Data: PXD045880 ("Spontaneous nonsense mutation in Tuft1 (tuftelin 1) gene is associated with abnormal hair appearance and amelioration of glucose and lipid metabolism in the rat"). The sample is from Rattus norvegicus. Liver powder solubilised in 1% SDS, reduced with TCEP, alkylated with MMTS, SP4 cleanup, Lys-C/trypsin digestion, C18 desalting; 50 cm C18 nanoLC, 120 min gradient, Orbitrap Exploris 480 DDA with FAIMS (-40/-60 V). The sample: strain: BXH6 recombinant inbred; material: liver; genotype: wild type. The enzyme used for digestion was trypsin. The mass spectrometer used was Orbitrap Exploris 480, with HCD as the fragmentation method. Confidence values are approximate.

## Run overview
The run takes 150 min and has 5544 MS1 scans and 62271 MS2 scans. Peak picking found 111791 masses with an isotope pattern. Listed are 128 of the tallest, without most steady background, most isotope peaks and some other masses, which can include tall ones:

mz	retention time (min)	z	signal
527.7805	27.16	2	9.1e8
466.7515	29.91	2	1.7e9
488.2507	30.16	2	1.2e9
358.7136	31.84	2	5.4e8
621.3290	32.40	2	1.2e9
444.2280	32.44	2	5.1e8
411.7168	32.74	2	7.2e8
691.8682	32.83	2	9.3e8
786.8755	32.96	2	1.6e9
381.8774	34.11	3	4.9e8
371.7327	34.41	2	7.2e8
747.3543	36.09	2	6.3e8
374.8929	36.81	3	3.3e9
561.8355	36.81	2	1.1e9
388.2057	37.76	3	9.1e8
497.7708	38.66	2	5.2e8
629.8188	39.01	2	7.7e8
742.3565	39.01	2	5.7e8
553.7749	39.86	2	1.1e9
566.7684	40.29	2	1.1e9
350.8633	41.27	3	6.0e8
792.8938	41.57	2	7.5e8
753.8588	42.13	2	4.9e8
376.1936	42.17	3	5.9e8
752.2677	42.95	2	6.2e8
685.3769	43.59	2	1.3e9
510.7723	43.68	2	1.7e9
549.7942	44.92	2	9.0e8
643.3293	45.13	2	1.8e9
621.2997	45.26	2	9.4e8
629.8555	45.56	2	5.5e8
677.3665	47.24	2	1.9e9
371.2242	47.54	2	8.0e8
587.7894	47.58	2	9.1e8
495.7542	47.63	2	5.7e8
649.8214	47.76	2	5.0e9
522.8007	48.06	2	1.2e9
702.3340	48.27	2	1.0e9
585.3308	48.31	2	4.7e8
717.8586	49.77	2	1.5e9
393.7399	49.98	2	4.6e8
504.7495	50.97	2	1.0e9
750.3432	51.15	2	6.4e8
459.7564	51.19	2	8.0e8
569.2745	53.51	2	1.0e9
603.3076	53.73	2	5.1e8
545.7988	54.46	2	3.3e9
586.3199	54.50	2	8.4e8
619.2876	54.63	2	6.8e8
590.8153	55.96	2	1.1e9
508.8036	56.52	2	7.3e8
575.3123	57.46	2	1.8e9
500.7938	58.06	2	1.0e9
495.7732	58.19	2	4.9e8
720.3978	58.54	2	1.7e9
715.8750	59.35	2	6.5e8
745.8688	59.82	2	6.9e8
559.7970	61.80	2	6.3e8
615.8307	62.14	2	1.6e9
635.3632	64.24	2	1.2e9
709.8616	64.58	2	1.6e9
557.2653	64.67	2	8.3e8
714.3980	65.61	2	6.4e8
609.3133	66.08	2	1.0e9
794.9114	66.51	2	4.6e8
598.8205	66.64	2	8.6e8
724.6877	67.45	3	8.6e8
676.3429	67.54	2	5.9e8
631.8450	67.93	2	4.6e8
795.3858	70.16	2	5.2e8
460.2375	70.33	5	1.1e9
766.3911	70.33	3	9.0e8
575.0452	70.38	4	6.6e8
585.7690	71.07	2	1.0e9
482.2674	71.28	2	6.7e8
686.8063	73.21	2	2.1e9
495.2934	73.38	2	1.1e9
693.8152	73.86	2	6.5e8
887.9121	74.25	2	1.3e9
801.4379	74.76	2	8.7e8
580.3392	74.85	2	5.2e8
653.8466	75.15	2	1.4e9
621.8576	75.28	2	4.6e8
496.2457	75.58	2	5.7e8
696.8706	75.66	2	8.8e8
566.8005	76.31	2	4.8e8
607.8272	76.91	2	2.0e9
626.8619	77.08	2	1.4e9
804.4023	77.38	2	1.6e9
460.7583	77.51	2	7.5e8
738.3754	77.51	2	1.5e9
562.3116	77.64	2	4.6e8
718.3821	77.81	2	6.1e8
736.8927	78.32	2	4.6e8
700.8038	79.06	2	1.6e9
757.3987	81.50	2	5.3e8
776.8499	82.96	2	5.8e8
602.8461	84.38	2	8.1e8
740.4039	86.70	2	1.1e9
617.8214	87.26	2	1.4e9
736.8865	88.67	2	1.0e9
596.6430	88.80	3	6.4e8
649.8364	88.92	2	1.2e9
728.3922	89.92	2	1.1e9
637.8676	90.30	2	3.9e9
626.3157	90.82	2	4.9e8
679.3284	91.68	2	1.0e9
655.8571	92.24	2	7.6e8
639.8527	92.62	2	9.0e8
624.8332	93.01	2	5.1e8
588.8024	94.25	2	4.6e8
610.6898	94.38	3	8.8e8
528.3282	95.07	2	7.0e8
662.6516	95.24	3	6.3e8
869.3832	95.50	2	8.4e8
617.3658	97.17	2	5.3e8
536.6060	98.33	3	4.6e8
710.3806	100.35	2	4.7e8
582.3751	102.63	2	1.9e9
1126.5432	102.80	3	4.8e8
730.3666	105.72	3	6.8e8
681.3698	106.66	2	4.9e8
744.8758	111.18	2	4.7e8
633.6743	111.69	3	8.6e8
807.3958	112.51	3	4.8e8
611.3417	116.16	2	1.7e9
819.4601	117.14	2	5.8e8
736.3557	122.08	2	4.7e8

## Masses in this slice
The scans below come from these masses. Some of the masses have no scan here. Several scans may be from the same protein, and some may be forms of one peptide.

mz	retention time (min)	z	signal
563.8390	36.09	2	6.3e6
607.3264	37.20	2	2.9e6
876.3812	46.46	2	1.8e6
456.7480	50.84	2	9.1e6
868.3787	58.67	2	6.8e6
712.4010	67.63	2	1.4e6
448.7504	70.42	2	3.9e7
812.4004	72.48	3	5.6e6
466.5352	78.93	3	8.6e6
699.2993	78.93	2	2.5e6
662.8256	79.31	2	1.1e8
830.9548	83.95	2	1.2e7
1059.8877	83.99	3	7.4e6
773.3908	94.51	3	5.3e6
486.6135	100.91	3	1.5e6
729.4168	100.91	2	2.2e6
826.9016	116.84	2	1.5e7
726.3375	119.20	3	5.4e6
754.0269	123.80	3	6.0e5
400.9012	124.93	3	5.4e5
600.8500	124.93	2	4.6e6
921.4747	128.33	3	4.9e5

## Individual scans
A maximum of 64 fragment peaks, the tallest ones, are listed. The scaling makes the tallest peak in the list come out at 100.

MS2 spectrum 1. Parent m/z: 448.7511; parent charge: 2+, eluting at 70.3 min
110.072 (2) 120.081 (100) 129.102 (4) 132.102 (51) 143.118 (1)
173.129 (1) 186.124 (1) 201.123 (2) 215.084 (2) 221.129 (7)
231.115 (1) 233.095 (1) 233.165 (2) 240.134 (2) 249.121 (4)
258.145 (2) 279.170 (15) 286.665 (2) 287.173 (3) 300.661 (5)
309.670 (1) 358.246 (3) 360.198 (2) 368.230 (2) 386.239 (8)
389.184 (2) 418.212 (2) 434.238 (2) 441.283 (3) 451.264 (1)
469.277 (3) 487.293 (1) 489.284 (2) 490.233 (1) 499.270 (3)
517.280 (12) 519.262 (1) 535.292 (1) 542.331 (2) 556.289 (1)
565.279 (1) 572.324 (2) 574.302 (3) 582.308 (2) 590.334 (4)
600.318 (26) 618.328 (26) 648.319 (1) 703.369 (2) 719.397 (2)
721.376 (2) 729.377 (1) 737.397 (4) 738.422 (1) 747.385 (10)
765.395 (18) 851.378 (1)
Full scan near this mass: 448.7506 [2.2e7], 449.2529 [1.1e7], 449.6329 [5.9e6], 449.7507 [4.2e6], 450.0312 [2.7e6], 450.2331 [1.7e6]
Peak labels: y1 +L = 132.102, y2 +F = 279.170, b2 +KG = 186.124, b3 +T = 287.173, b4 +V = 386.239, b5 +M = 517.280, b6 +T = 618.328, b6²⁺ = 309.670, b7 +F = 765.395, b4-H2O = 368.230, b5-H2O = 499.270, b6-H2O = 600.318, b6-H2O²⁺ = 300.661, b7-H2O = 747.385, a4 = 358.246, a5 = 489.284, a6 = 590.334, a7 = 737.397, internal-TV-CO = 173.129, internal-TV = 201.123, internal-MT-H2O = 215.084, internal-TF-CO = 221.129, internal-VM = 231.115, internal-MT = 233.095, internal-GTV-H2O = 240.134, internal-TF = 249.121, internal-GTV = 258.145, internal-GTVM = 389.184, immonium F = 120.081
ID: KGTVMTFL - high

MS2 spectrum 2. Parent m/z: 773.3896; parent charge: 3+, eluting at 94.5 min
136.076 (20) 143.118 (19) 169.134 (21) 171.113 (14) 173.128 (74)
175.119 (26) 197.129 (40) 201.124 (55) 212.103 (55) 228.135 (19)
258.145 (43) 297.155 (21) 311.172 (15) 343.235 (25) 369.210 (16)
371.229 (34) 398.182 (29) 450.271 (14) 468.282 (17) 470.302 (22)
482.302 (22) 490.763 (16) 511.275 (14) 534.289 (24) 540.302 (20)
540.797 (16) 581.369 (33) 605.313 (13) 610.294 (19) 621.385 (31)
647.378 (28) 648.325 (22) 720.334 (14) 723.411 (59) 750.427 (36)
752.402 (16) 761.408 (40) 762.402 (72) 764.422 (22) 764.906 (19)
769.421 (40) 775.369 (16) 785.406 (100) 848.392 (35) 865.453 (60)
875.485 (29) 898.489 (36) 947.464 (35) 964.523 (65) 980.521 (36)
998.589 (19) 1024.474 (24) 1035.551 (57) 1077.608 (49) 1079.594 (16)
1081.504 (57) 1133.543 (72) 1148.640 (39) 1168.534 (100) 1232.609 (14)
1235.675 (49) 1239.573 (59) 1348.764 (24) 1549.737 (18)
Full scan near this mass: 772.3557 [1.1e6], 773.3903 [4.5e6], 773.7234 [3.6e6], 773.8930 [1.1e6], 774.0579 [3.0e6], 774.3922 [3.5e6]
Peak labels: y5 = 534.289, y6 +I = 647.378, y7 +D = 762.402, y8 +L = 875.485, y9 +C[Methylthio] = 1024.474, y10 +G = 1081.504, y11 +S = 1168.534, y12 +A = 1239.573, y15 +PNV = 1549.737, y15²⁺ = 775.369, b2 +TV = 201.124, b3 +G = 258.145, b4 +I = 371.229, b5 +V = 470.302, b8 +GNQ = 769.421, b10 +PN = 980.521, b11 +V = 1079.594, b8-NH3 = 752.402, a2 = 173.128, a4 = 343.235, internal-PNV = 311.172
ID: TVGIVGNQPNVASGC[Methylthio]LDINSSVK - high
Another precursor seems to contribute: AGVSVWVQAVEMDR/2 at m/z 773.89, with y1 = 175.119, b3 = 228.135, y6 = 720.334, y7 = 848.392, y8 = 947.464, y9 = 1133.543, y10 = 1232.609

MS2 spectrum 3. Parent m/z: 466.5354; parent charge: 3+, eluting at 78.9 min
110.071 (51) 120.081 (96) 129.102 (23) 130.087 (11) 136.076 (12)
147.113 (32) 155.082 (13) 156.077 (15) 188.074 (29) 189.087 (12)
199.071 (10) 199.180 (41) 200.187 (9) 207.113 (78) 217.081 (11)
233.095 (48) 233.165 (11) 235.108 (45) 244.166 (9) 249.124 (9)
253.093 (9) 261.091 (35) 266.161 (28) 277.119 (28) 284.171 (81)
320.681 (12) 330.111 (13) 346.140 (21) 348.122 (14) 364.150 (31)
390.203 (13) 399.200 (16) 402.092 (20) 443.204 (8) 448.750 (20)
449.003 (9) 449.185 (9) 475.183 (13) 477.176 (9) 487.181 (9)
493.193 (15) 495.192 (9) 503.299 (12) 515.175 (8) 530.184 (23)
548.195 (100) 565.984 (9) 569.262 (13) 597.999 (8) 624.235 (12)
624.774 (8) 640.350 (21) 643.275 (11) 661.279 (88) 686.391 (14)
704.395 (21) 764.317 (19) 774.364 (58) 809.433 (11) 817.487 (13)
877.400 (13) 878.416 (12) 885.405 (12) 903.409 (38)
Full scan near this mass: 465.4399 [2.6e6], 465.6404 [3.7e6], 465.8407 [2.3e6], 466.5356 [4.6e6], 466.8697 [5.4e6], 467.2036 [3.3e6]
Peak labels: y1 +K = 147.113, y2 +H = 284.171, y3 +D = 399.200, y4 +C[Methylthio] = 548.195, y5 +L = 661.279, y6 +L = 774.364, y7 +E = 903.409, y9²⁺ +SF = 569.262, b2 +ME = 261.091, b3 +S = 348.122, b4 +F = 495.192, b5 +E = 624.235, y1-H2O = 129.102, y1-NH3 = 130.087, y2-H2O = 266.161, y4-H2O = 530.184, y5-H2O = 643.275, y7-H2O = 885.405, y7-H2O²⁺ = 443.204, y10-H2O²⁺ = 624.774, b3-H2O = 330.111, b4-H2O = 477.176, a2 = 233.095, internal-ES-CO = 189.087, internal-ES-H2O = 199.071, internal-SF-CO = 207.113, internal-ES = 217.081, internal-SF = 235.108, internal-FE-CO = 249.124, internal-DH = 253.093, internal-FE = 277.119, internal-ESF-H2O = 346.140, internal-ESF = 364.150, internal-FEL = 390.203, internal-C[Methylthio]DH = 402.092, internal-ESFE = 493.193, internal-LC[Methylthio]DH = 515.175, immonium H = 110.071, immonium F = 120.081
ID: MESFELLC[Methylthio]DHK - high

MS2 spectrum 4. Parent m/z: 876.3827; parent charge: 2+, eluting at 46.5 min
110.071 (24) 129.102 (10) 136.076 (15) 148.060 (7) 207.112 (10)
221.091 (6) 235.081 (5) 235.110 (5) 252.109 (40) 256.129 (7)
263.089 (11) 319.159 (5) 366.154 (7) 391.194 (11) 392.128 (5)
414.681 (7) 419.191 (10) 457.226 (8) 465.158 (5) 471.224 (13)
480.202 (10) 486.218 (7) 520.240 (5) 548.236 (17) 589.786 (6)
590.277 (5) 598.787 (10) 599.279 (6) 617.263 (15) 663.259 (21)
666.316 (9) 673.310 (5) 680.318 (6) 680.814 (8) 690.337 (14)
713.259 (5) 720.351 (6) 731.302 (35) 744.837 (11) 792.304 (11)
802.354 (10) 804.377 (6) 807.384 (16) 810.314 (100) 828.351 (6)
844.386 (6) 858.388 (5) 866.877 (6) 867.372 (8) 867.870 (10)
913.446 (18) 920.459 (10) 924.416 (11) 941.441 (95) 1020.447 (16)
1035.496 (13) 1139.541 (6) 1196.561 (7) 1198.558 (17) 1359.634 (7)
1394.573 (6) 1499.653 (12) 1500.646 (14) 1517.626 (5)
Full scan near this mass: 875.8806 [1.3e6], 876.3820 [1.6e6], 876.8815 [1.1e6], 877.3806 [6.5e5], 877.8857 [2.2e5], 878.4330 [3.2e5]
Peak labels: y6 = 720.351, y7 +S = 807.384, y8 +L = 920.459, y9 +D = 1035.496, y10 +Y = 1198.558, y11²⁺ +M[Oxidation] = 673.310, y13 +GD = 1517.626, b2 +AY = 235.110, y1-H2O = 129.102, y13-H2O = 1499.653, y13-NH3 = 1500.646, a2 = 207.112, precursor-H2O²⁺ = 867.372, precursor-NH3²⁺ = 867.870, immonium Y = 136.076
ID: AYGDM[Oxidation]YDLSTNTQEK - high

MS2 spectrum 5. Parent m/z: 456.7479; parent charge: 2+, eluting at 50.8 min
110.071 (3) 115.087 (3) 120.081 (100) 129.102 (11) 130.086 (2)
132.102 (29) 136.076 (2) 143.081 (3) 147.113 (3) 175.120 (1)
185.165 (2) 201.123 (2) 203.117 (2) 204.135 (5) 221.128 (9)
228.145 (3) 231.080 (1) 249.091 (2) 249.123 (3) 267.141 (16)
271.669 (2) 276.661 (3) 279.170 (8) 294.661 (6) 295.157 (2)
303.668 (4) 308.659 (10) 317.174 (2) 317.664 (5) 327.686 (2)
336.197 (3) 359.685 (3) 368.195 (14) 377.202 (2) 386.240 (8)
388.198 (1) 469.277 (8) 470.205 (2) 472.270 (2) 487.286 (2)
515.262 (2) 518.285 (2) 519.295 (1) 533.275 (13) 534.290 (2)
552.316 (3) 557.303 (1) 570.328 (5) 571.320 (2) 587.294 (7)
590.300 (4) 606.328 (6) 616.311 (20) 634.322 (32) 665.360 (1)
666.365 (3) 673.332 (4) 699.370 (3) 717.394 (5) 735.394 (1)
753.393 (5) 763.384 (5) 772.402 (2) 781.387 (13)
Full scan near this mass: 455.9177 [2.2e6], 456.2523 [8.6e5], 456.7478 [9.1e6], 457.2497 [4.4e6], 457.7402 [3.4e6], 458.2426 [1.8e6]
Relative to scan 1, this peptide measures about 15.99 Da heavier. Recurring here: that scan's b4, y1 and y2. Shifted by that mass, divided by the ion's charge: scan 1's b5 to 533.275, b6 to 634.322, b6²⁺ to 317.664, b7 to 781.387.
Peak labels: y1 +L = 132.102, y2 +F = 279.170, b4 = 386.240, b5 +M[Oxidation] = 533.275, b5²⁺ = 267.141, b6 +T = 634.322, b6²⁺ = 317.664, b7 +F = 781.387, b5-CH4SO = 469.277, b5-H2O = 515.262, b6-CH4SO = 570.328, b6-H2O = 616.311, b6-H2O²⁺ = 308.659, b7-CH4SO = 717.394, b7-H2O = 763.384, a6 = 606.328, a7 = 753.393, internal-TV = 201.123, internal-TF-CO = 221.128, internal-M[Oxidation]T-H2O = 231.080, internal-M[Oxidation]T = 249.091, internal-TF = 249.123, immonium F = 120.081
ID: KGTVM[Oxidation]TFL - fairly high

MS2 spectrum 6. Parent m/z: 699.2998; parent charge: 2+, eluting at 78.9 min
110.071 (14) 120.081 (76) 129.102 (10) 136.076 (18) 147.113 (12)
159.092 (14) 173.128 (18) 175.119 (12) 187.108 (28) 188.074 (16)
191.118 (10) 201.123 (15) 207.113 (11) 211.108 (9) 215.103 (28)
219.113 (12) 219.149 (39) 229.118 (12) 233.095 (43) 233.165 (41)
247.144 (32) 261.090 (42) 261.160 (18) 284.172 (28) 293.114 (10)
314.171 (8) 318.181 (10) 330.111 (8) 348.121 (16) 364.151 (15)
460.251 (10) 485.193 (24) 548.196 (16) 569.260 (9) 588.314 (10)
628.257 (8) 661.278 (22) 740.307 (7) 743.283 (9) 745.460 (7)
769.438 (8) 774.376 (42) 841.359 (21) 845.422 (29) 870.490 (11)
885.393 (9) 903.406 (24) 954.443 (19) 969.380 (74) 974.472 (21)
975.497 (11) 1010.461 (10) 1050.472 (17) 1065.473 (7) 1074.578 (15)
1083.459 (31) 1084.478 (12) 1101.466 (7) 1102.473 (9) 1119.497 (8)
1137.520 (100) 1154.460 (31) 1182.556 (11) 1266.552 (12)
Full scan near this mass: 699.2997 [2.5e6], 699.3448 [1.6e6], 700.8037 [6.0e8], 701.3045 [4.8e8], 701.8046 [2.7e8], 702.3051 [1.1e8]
Same neutral mass as scan 3, in a different charge state and at about the same time. The peaks in common include scan 3's b2, b3, y1, y2, y4, y5, y7 and y9²⁺.
Peak labels: y1 +K = 147.113, y2 +H = 284.172, y4 +C[Methylthio]D = 548.196, y5 +L = 661.278, y7 +EL = 903.406, y8 +F = 1050.472, y9 +S = 1137.520, y9²⁺ = 569.260, y10 +E = 1266.552, b2 +ME = 261.090, b3 +S = 348.121, y1-H2O = 129.102, y7-H2O = 885.393, y9-H2O = 1119.497, b3-H2O = 330.111, a2 = 233.095, internal-ESF = 364.151, immonium H = 110.071, immonium F = 120.081
ID: MESFELLC[Methylthio]DHK - high
Another precursor seems to contribute: DVVELTDDTFDK/2 at m/z 698.83, with b2 = 215.103, b3 = 314.171, y6 = 740.307, y7 = 841.359, y8 = 954.443, y10 = 1182.556

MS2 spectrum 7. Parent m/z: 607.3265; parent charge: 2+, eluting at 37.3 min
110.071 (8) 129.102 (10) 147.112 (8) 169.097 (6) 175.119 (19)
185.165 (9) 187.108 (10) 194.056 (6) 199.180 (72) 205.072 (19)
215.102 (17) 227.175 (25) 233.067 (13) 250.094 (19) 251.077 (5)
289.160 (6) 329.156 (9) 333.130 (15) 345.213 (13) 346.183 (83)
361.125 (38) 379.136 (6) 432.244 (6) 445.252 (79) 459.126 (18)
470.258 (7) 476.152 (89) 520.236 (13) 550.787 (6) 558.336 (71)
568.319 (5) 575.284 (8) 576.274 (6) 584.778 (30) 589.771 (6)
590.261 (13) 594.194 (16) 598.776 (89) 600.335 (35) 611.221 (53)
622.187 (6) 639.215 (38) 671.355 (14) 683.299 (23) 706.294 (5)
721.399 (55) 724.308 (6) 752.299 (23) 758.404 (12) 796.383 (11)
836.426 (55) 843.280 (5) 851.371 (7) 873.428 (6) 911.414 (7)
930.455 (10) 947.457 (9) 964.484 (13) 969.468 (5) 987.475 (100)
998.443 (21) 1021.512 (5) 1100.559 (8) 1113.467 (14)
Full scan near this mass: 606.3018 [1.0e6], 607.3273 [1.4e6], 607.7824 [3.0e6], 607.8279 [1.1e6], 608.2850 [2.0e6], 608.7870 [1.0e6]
Peak labels: y1 +K = 147.112, y3 +PT = 345.213, y4 +S = 432.244, y6 +PA = 600.335, y8 +SA = 758.404, y9 +D = 873.428, y10 +G = 930.455, y11 +G = 987.475, y12 +L = 1100.559, y12²⁺ = 550.787, b2 +LL = 227.175, y1-H2O = 129.102, y11-H2O = 969.468, a2 = 199.180
ID: LLGGDSAPASPTK - high

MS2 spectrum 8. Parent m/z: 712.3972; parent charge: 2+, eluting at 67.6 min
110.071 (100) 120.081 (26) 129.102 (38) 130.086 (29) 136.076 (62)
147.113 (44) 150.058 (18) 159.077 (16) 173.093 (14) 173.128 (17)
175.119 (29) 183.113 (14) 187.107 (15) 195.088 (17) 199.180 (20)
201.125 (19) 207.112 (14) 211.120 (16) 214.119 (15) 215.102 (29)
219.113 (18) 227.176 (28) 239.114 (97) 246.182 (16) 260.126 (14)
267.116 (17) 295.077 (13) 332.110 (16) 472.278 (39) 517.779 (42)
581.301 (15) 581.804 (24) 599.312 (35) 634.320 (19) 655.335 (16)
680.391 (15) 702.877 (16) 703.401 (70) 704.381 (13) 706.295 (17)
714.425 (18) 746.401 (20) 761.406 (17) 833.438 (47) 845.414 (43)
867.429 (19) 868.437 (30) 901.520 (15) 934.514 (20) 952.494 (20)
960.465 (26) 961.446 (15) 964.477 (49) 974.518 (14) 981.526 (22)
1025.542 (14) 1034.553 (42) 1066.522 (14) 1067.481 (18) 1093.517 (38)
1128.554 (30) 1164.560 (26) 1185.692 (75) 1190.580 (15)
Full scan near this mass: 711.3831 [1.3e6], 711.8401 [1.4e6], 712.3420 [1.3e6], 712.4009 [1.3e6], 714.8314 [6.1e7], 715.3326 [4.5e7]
Peak labels: y1 +K = 147.113, y2 +V = 246.182, y4 +PE = 472.278, y10 = 1185.692, b2 +HT = 239.114, y1-H2O = 129.102, y1-NH3 = 130.086, b8-H2O = 934.514, b10-NH3²⁺ = 581.301, a2 = 211.120, precursor-H2O²⁺ = 703.401, immonium H = 110.071, immonium Y = 136.076
ID: HTPVQYLLPEVK - fairly high
Another precursor seems to contribute: TGTAEMSSILEER/2 at m/z 712.35, with b2 = 159.077, y1 = 175.119, b3 = 260.126, y6 = 746.401, y7 = 833.438, y8 = 964.477, y9 = 1093.517, y10 = 1164.560

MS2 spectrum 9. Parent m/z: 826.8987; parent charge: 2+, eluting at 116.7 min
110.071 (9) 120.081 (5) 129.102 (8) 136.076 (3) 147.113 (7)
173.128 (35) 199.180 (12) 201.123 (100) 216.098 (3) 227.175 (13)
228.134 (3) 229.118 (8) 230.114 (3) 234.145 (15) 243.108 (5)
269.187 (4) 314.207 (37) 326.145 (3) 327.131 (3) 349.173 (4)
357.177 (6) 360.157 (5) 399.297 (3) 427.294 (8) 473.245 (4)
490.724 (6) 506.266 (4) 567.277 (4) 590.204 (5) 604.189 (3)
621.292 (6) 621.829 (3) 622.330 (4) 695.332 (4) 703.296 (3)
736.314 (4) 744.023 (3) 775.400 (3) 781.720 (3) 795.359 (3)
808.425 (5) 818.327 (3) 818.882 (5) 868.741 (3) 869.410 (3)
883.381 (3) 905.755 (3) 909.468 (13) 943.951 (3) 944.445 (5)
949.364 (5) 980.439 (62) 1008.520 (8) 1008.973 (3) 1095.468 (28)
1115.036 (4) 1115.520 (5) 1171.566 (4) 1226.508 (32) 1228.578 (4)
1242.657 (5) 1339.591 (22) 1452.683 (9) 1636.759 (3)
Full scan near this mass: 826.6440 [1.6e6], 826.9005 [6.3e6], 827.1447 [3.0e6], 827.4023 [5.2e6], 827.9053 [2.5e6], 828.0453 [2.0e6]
Peak labels: y1 +K = 147.113, y4 +DLM = 506.266, y5 +D = 621.292, y6 +D = 736.314, y7 +F = 883.381, y8 +P = 980.439, y8²⁺ = 490.724, y9 +D = 1095.468, y10 +M = 1226.508, y11 +L = 1339.591, y12 +I = 1452.683, b2 +TV = 201.123, b3 +I = 314.207, b4 +L = 427.294, y1-H2O = 129.102, a2 = 173.128, a4 = 399.297, internal-IL-CO = 199.180, internal-IL = 227.175, internal-DL = 229.118, internal-LMD = 360.157, internal-ILMD = 473.245, internal-PFDDDL = 703.296, immonium F = 120.081
ID: TVILMDPFDDDLMK - high

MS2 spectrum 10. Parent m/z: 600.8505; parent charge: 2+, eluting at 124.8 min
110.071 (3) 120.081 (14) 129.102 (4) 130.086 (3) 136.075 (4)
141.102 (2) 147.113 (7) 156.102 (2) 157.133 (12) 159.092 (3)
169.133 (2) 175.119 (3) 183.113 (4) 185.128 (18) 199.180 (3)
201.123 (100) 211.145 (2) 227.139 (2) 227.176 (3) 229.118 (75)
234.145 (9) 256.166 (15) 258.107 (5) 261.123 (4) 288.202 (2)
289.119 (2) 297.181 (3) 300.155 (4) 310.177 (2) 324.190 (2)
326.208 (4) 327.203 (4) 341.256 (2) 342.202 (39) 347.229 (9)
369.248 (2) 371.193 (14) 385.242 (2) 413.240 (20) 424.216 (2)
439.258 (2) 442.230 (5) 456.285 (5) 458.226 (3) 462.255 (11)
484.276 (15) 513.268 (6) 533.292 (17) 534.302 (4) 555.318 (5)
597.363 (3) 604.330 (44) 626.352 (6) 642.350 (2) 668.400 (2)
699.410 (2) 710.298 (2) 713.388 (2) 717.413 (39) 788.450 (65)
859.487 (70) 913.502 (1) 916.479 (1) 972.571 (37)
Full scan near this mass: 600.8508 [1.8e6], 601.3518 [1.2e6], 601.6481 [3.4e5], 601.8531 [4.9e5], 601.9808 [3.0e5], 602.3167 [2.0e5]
Peak labels: y1 +K = 147.113, y2 +S = 234.145, y3 +L = 347.229, y4 +D = 462.255, y5 +A = 533.292, y6 +A = 604.330, y7 +I = 717.413, y8 +A = 788.450, y9 +A = 859.487, y10 +L = 972.571, b2 +DI = 229.118, b3 +L = 342.202, b4 +A = 413.240, b5 +A = 484.276, b6 +I = 597.363, b7 +A = 668.400, y1-H2O = 129.102, y1-NH3 = 130.086, b3-H2O = 324.190, a2 = 201.123, a4 = 385.242, a5 = 456.285, internal-LA-CO = 157.133, internal-LA = 185.128, internal-IL-CO = 199.180, internal-IL = 227.176, internal-LAA = 256.166, internal-AAD = 258.107, internal-ADL = 300.155, internal-AAIA = 327.203, internal-ILAA = 369.248, internal-IAAD = 371.193
ID: DILAAIAADLSK - high

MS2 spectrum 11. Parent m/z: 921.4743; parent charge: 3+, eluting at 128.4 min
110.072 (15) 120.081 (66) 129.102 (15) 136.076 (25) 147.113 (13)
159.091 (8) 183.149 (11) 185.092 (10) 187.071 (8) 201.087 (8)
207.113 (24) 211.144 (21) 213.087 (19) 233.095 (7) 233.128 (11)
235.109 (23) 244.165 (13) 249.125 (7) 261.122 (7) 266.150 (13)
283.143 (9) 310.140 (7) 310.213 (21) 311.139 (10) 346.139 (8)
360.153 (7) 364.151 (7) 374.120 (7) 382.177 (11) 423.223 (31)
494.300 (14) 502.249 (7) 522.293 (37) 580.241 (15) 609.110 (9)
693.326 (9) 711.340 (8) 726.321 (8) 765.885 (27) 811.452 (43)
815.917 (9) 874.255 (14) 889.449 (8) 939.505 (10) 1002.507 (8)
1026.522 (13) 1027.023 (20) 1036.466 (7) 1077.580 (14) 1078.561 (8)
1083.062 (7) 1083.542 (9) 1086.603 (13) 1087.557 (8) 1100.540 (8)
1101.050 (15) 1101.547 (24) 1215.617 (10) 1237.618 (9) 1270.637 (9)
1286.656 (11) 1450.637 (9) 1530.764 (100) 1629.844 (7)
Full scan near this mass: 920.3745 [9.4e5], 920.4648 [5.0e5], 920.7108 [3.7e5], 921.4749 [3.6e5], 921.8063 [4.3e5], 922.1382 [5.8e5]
Peak labels: y1 +K = 147.113, y11 = 1270.637, y13 +PY = 1530.764, y13²⁺ = 765.885, y14 +V = 1629.844, y18²⁺ = 1026.522, y19²⁺ +L = 1083.062, b2 +SF = 235.109, b3 +F = 382.177, b6 +SEL = 711.340, y1-H2O = 129.102, b5-H2O = 580.241, b6-H2O = 693.326, a2 = 207.113, internal-PDP = 310.140, internal-PLV = 310.213, internal-FSE-H2O = 346.139, internal-FSE = 364.151, internal-LPDP = 423.223, internal-PDPLV = 522.293, immonium H = 110.072, immonium F = 120.081, immonium Y = 136.076, y18²⁺ 13C = 1027.023
ID: SFFSELPDPLVPYSMQIDLVEAHK - fairly high

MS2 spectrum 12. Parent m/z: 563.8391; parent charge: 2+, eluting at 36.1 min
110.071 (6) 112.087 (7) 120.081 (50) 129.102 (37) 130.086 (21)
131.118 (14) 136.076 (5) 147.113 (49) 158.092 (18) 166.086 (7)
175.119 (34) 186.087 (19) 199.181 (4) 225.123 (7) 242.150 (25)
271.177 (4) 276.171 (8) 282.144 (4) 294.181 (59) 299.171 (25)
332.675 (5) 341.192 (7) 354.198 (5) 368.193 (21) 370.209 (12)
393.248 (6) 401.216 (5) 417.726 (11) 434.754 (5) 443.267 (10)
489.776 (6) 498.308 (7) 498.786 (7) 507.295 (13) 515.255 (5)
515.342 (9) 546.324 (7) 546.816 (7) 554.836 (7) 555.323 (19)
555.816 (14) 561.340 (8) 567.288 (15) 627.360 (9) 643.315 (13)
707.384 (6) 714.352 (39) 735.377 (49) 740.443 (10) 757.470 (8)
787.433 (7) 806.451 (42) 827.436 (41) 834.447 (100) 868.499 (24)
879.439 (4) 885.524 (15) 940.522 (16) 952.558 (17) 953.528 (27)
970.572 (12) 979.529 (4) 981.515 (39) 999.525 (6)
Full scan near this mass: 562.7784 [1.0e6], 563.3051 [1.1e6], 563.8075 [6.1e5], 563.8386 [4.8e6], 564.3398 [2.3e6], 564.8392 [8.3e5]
Peak labels: y1 +R = 175.119, y4 +ALR = 515.342, y6 +LE = 757.470, y7 +Q = 885.524, y7²⁺ = 443.267, y8²⁺ +Q = 507.295, b2 +LQ = 242.150, b3 +Q = 370.209, b8 = 952.558, y1-NH3 = 158.092, y5-NH3 = 627.360, y6-NH3 = 740.443, y7-NH3 = 868.499, y7-NH3²⁺ = 434.754, y8-NH3²⁺ = 498.786, b2-NH3 = 225.123, precursor-H2O²⁺ = 554.836, precursor-NH3²⁺ = 555.323, immonium R-NH3 = 112.087
ID: LQQLEALRR - high

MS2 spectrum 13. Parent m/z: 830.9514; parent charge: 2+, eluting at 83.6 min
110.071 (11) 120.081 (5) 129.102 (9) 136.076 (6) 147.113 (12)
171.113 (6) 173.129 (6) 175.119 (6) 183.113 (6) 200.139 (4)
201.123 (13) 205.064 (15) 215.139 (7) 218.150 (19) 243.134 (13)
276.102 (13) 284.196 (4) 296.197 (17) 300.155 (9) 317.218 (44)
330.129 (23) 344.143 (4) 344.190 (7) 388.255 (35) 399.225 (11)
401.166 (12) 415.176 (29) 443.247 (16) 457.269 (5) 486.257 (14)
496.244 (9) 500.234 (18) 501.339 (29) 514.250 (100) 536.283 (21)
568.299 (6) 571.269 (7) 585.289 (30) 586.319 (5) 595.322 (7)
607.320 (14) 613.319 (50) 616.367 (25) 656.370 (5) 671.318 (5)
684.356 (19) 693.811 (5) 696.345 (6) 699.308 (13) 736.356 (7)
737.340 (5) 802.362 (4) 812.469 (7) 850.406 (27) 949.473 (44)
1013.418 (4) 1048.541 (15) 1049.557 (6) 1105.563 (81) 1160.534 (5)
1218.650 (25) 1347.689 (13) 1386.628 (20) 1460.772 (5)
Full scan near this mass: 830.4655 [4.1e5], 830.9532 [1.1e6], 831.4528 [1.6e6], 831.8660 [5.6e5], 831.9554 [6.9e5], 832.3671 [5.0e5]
Peak labels: y1 +R = 175.119, y4 +PYT = 536.283, y5 +A = 607.320, y6 +E = 736.356, y7 +N = 850.406, y8 +V = 949.473, y9 +V = 1048.541, y10 +G = 1105.563, y11 +I = 1218.650, y12 +E = 1347.689, y13 +L = 1460.772, b2 +VT = 201.123, b4 +LE = 443.247, b2-H2O = 183.113, b3-H2O = 296.197, a2 = 173.129, internal-EIG = 300.155, internal-EIGV = 399.225, internal-TLEI = 457.269, immonium Y = 136.076
ID: VTLEIGVVNEAPYTR - high

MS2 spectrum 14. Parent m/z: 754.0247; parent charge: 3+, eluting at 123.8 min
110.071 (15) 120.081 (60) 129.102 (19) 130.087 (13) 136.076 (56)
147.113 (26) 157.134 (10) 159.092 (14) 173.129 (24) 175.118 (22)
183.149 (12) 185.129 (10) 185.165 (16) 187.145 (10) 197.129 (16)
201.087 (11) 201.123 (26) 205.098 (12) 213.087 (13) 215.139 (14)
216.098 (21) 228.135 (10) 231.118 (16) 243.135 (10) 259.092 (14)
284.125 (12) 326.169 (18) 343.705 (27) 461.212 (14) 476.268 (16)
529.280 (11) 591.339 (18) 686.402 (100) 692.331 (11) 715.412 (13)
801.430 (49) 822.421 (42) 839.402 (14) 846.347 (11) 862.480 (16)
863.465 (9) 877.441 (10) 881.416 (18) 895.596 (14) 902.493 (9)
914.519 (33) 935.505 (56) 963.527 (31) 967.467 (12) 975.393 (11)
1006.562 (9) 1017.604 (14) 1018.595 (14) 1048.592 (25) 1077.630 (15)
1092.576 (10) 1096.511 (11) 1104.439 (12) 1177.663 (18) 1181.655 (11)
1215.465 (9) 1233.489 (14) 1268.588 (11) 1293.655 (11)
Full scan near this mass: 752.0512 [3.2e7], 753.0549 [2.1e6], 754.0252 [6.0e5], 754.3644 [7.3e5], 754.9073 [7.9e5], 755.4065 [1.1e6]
Peak labels: y1 +R = 175.118, y4 +GIM = 476.268, y6 +PL = 686.402, y6²⁺ = 343.705, y7 +D = 801.430, y8 +L = 914.519, b2 +SL = 201.123, b7 = 846.347, b8 +E = 975.393, b9 +E = 1104.439, b10 +E = 1233.489, b10-H2O = 1215.465, a2 = 173.129
ID: SLEEEEEEEEILDPLGIMR - high

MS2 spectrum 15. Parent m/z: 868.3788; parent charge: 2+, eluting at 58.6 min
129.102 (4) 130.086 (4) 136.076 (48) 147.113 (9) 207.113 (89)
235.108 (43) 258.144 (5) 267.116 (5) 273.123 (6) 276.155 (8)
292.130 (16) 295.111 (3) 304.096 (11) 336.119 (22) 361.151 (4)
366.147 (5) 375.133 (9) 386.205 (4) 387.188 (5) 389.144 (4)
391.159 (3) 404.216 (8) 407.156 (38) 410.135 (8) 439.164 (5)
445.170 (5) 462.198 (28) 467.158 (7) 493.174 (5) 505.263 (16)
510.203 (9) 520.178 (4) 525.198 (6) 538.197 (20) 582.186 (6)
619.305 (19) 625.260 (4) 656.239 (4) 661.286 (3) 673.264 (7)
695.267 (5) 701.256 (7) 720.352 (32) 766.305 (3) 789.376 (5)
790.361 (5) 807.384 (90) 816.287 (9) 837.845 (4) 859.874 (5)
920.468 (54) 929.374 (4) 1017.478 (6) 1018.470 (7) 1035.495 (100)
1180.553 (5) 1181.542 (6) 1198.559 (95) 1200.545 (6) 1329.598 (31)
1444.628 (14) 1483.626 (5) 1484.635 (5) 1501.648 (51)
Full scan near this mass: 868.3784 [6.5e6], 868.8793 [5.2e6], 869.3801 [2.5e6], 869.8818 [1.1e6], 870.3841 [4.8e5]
Compared with scan 4, this peptide measures about 16.01 Da lighter. The peaks in common include that scan's b2, y6, y7, y8, y9 and y10. Moved by the same mass: that scan's y13 to 1501.648.
Peak labels: y1 +K = 147.113, y2 +E = 276.155, y3 +Q = 404.216, y4 +T = 505.263, y5 +N = 619.305, y6 +T = 720.352, y7 +S = 807.384, y8 +L = 920.468, y9 +D = 1035.495, y10 +Y = 1198.559, y11 +M = 1329.598, y12 +D = 1444.628, y13 +G = 1501.648, b2 +AY = 235.108, b3 +G = 292.130, b4 +D = 407.156, b5 +M = 538.197, b6 +Y = 701.256, b7 +D = 816.287, b8 +L = 929.374, y1-H2O = 129.102, y1-NH3 = 130.086, y2-H2O = 258.144, y3-H2O = 386.205, y3-NH3 = 387.188, y7-H2O = 789.376, y7-NH3 = 790.361, y9-H2O = 1017.478, y9-NH3 = 1018.470, y10-H2O = 1180.553, y10-NH3 = 1181.542, y13-H2O = 1483.626, b4-H2O = 389.144, a2 = 207.113, a5 = 510.203, a6 = 673.264, internal-MY-CO = 267.116, internal-MY = 295.111, internal-GDM = 304.096, internal-YGD = 336.119, internal-DMY = 410.135, internal-YGDM = 467.158, immonium Y = 136.076, y13-H2O 13C = 1484.635
ID: AYGDMYDLSTNTQEK - high

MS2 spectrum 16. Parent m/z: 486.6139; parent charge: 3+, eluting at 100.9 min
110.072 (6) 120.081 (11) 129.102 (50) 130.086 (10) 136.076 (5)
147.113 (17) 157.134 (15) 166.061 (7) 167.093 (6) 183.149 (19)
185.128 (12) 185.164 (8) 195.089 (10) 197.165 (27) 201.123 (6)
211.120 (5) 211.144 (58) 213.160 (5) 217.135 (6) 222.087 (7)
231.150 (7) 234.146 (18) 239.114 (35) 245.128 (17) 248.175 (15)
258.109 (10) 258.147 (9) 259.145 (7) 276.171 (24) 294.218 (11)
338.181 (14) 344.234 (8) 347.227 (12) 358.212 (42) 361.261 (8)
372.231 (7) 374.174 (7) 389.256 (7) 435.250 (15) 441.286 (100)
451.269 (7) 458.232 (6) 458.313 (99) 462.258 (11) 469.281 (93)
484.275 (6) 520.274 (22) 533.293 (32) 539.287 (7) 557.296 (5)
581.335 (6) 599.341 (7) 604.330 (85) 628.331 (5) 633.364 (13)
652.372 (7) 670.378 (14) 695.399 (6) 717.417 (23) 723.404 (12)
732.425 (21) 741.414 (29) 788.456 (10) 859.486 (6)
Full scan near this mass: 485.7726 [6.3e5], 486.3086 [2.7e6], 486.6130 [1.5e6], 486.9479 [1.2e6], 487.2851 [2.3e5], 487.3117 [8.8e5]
Against scan 10, this peptide measures about 257.13 Da heavier. The peaks in common include that scan's y2, y3, y4, y5, y6, y7, y8 and y9. Moved by the same mass: that scan's b3 to 599.341 (b5 here), b4 to 670.378 (b6 here), b5 to 741.414 (b7 here).
Peak labels: y1 +K = 147.113, y2 +S = 234.146, y3 +L = 347.227, y4 +D = 462.258, y5 +A = 533.293, y6 +A = 604.330, y7 +I = 717.417, y8 +A = 788.456, y9 +A = 859.486, b2 +EK = 258.147, b5 +DIL = 599.341, b6 +A = 670.378, b7 +A = 741.414, y1-H2O = 129.102, y1-NH3 = 130.086, b5-H2O = 581.335, b6-H2O = 652.372, b7-H2O = 723.404, internal-AAD = 258.109
ID: EKDILAAIAADLSK - high

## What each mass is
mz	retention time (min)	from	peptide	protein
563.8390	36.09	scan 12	LQQLEALRR	Aldh3a2
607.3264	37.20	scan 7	LLGGDSAPASPTK	Tmem176b
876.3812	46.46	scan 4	AYGDM[Oxidation]YDLSTNTQEK	Rmdn2
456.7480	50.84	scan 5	KGTVM[Oxidation]TFL	Ddt
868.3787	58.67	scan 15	AYGDMYDLSTNTQEK	Rmdn2
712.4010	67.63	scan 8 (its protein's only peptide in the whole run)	HTPVQYLLPEVK	Ctdsp1 (rests on one peptide)
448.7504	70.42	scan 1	KGTVMTFL	Ddt
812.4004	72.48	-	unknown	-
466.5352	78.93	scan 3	MESFELLC[Methylthio]DHK	Rmdn2
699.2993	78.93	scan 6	MESFELLC[Methylthio]DHK	Rmdn2
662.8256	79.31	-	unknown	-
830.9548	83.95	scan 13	VTLEIGVVNEAPYTR	Dsc2
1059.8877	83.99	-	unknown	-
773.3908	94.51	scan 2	TVGIVGNQPNVASGC[Methylthio]LDINSSVK	Pccb
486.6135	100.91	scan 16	EKDILAAIAADLSK	Aldh3a2
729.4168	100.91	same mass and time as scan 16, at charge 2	EKDILAAIAADLSK	Aldh3a2
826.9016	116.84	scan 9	TVILMDPFDDDLMK	Acsl5
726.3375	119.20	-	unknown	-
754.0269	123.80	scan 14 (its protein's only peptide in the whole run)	SLEEEEEEEEILDPLGIMR	HCLS1-binding protein 3 (A6HAL7) (rests on one peptide)
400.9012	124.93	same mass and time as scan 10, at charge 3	DILAAIAADLSK	Aldh3a2
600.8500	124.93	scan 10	DILAAIAADLSK	Aldh3a2
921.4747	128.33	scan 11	SFFSELPDPLVPYSMQIDLVEAHK	Arhgap35

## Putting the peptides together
- Scans 3, 4, 6 and 15: 2 peptides of Regulator of microtubule dynamics protein 2 (Rmdn2, Q498D5). These scans cover residues 199-209 and 225-239 of its 412 residues.
- Scans 10, 12 and 16: 3 peptides of Aldehyde dehydrogenase family 3 member A2 (Aldh3a2, P30839). These scans cover residues 24-32 and 38-51 of its 484 residues.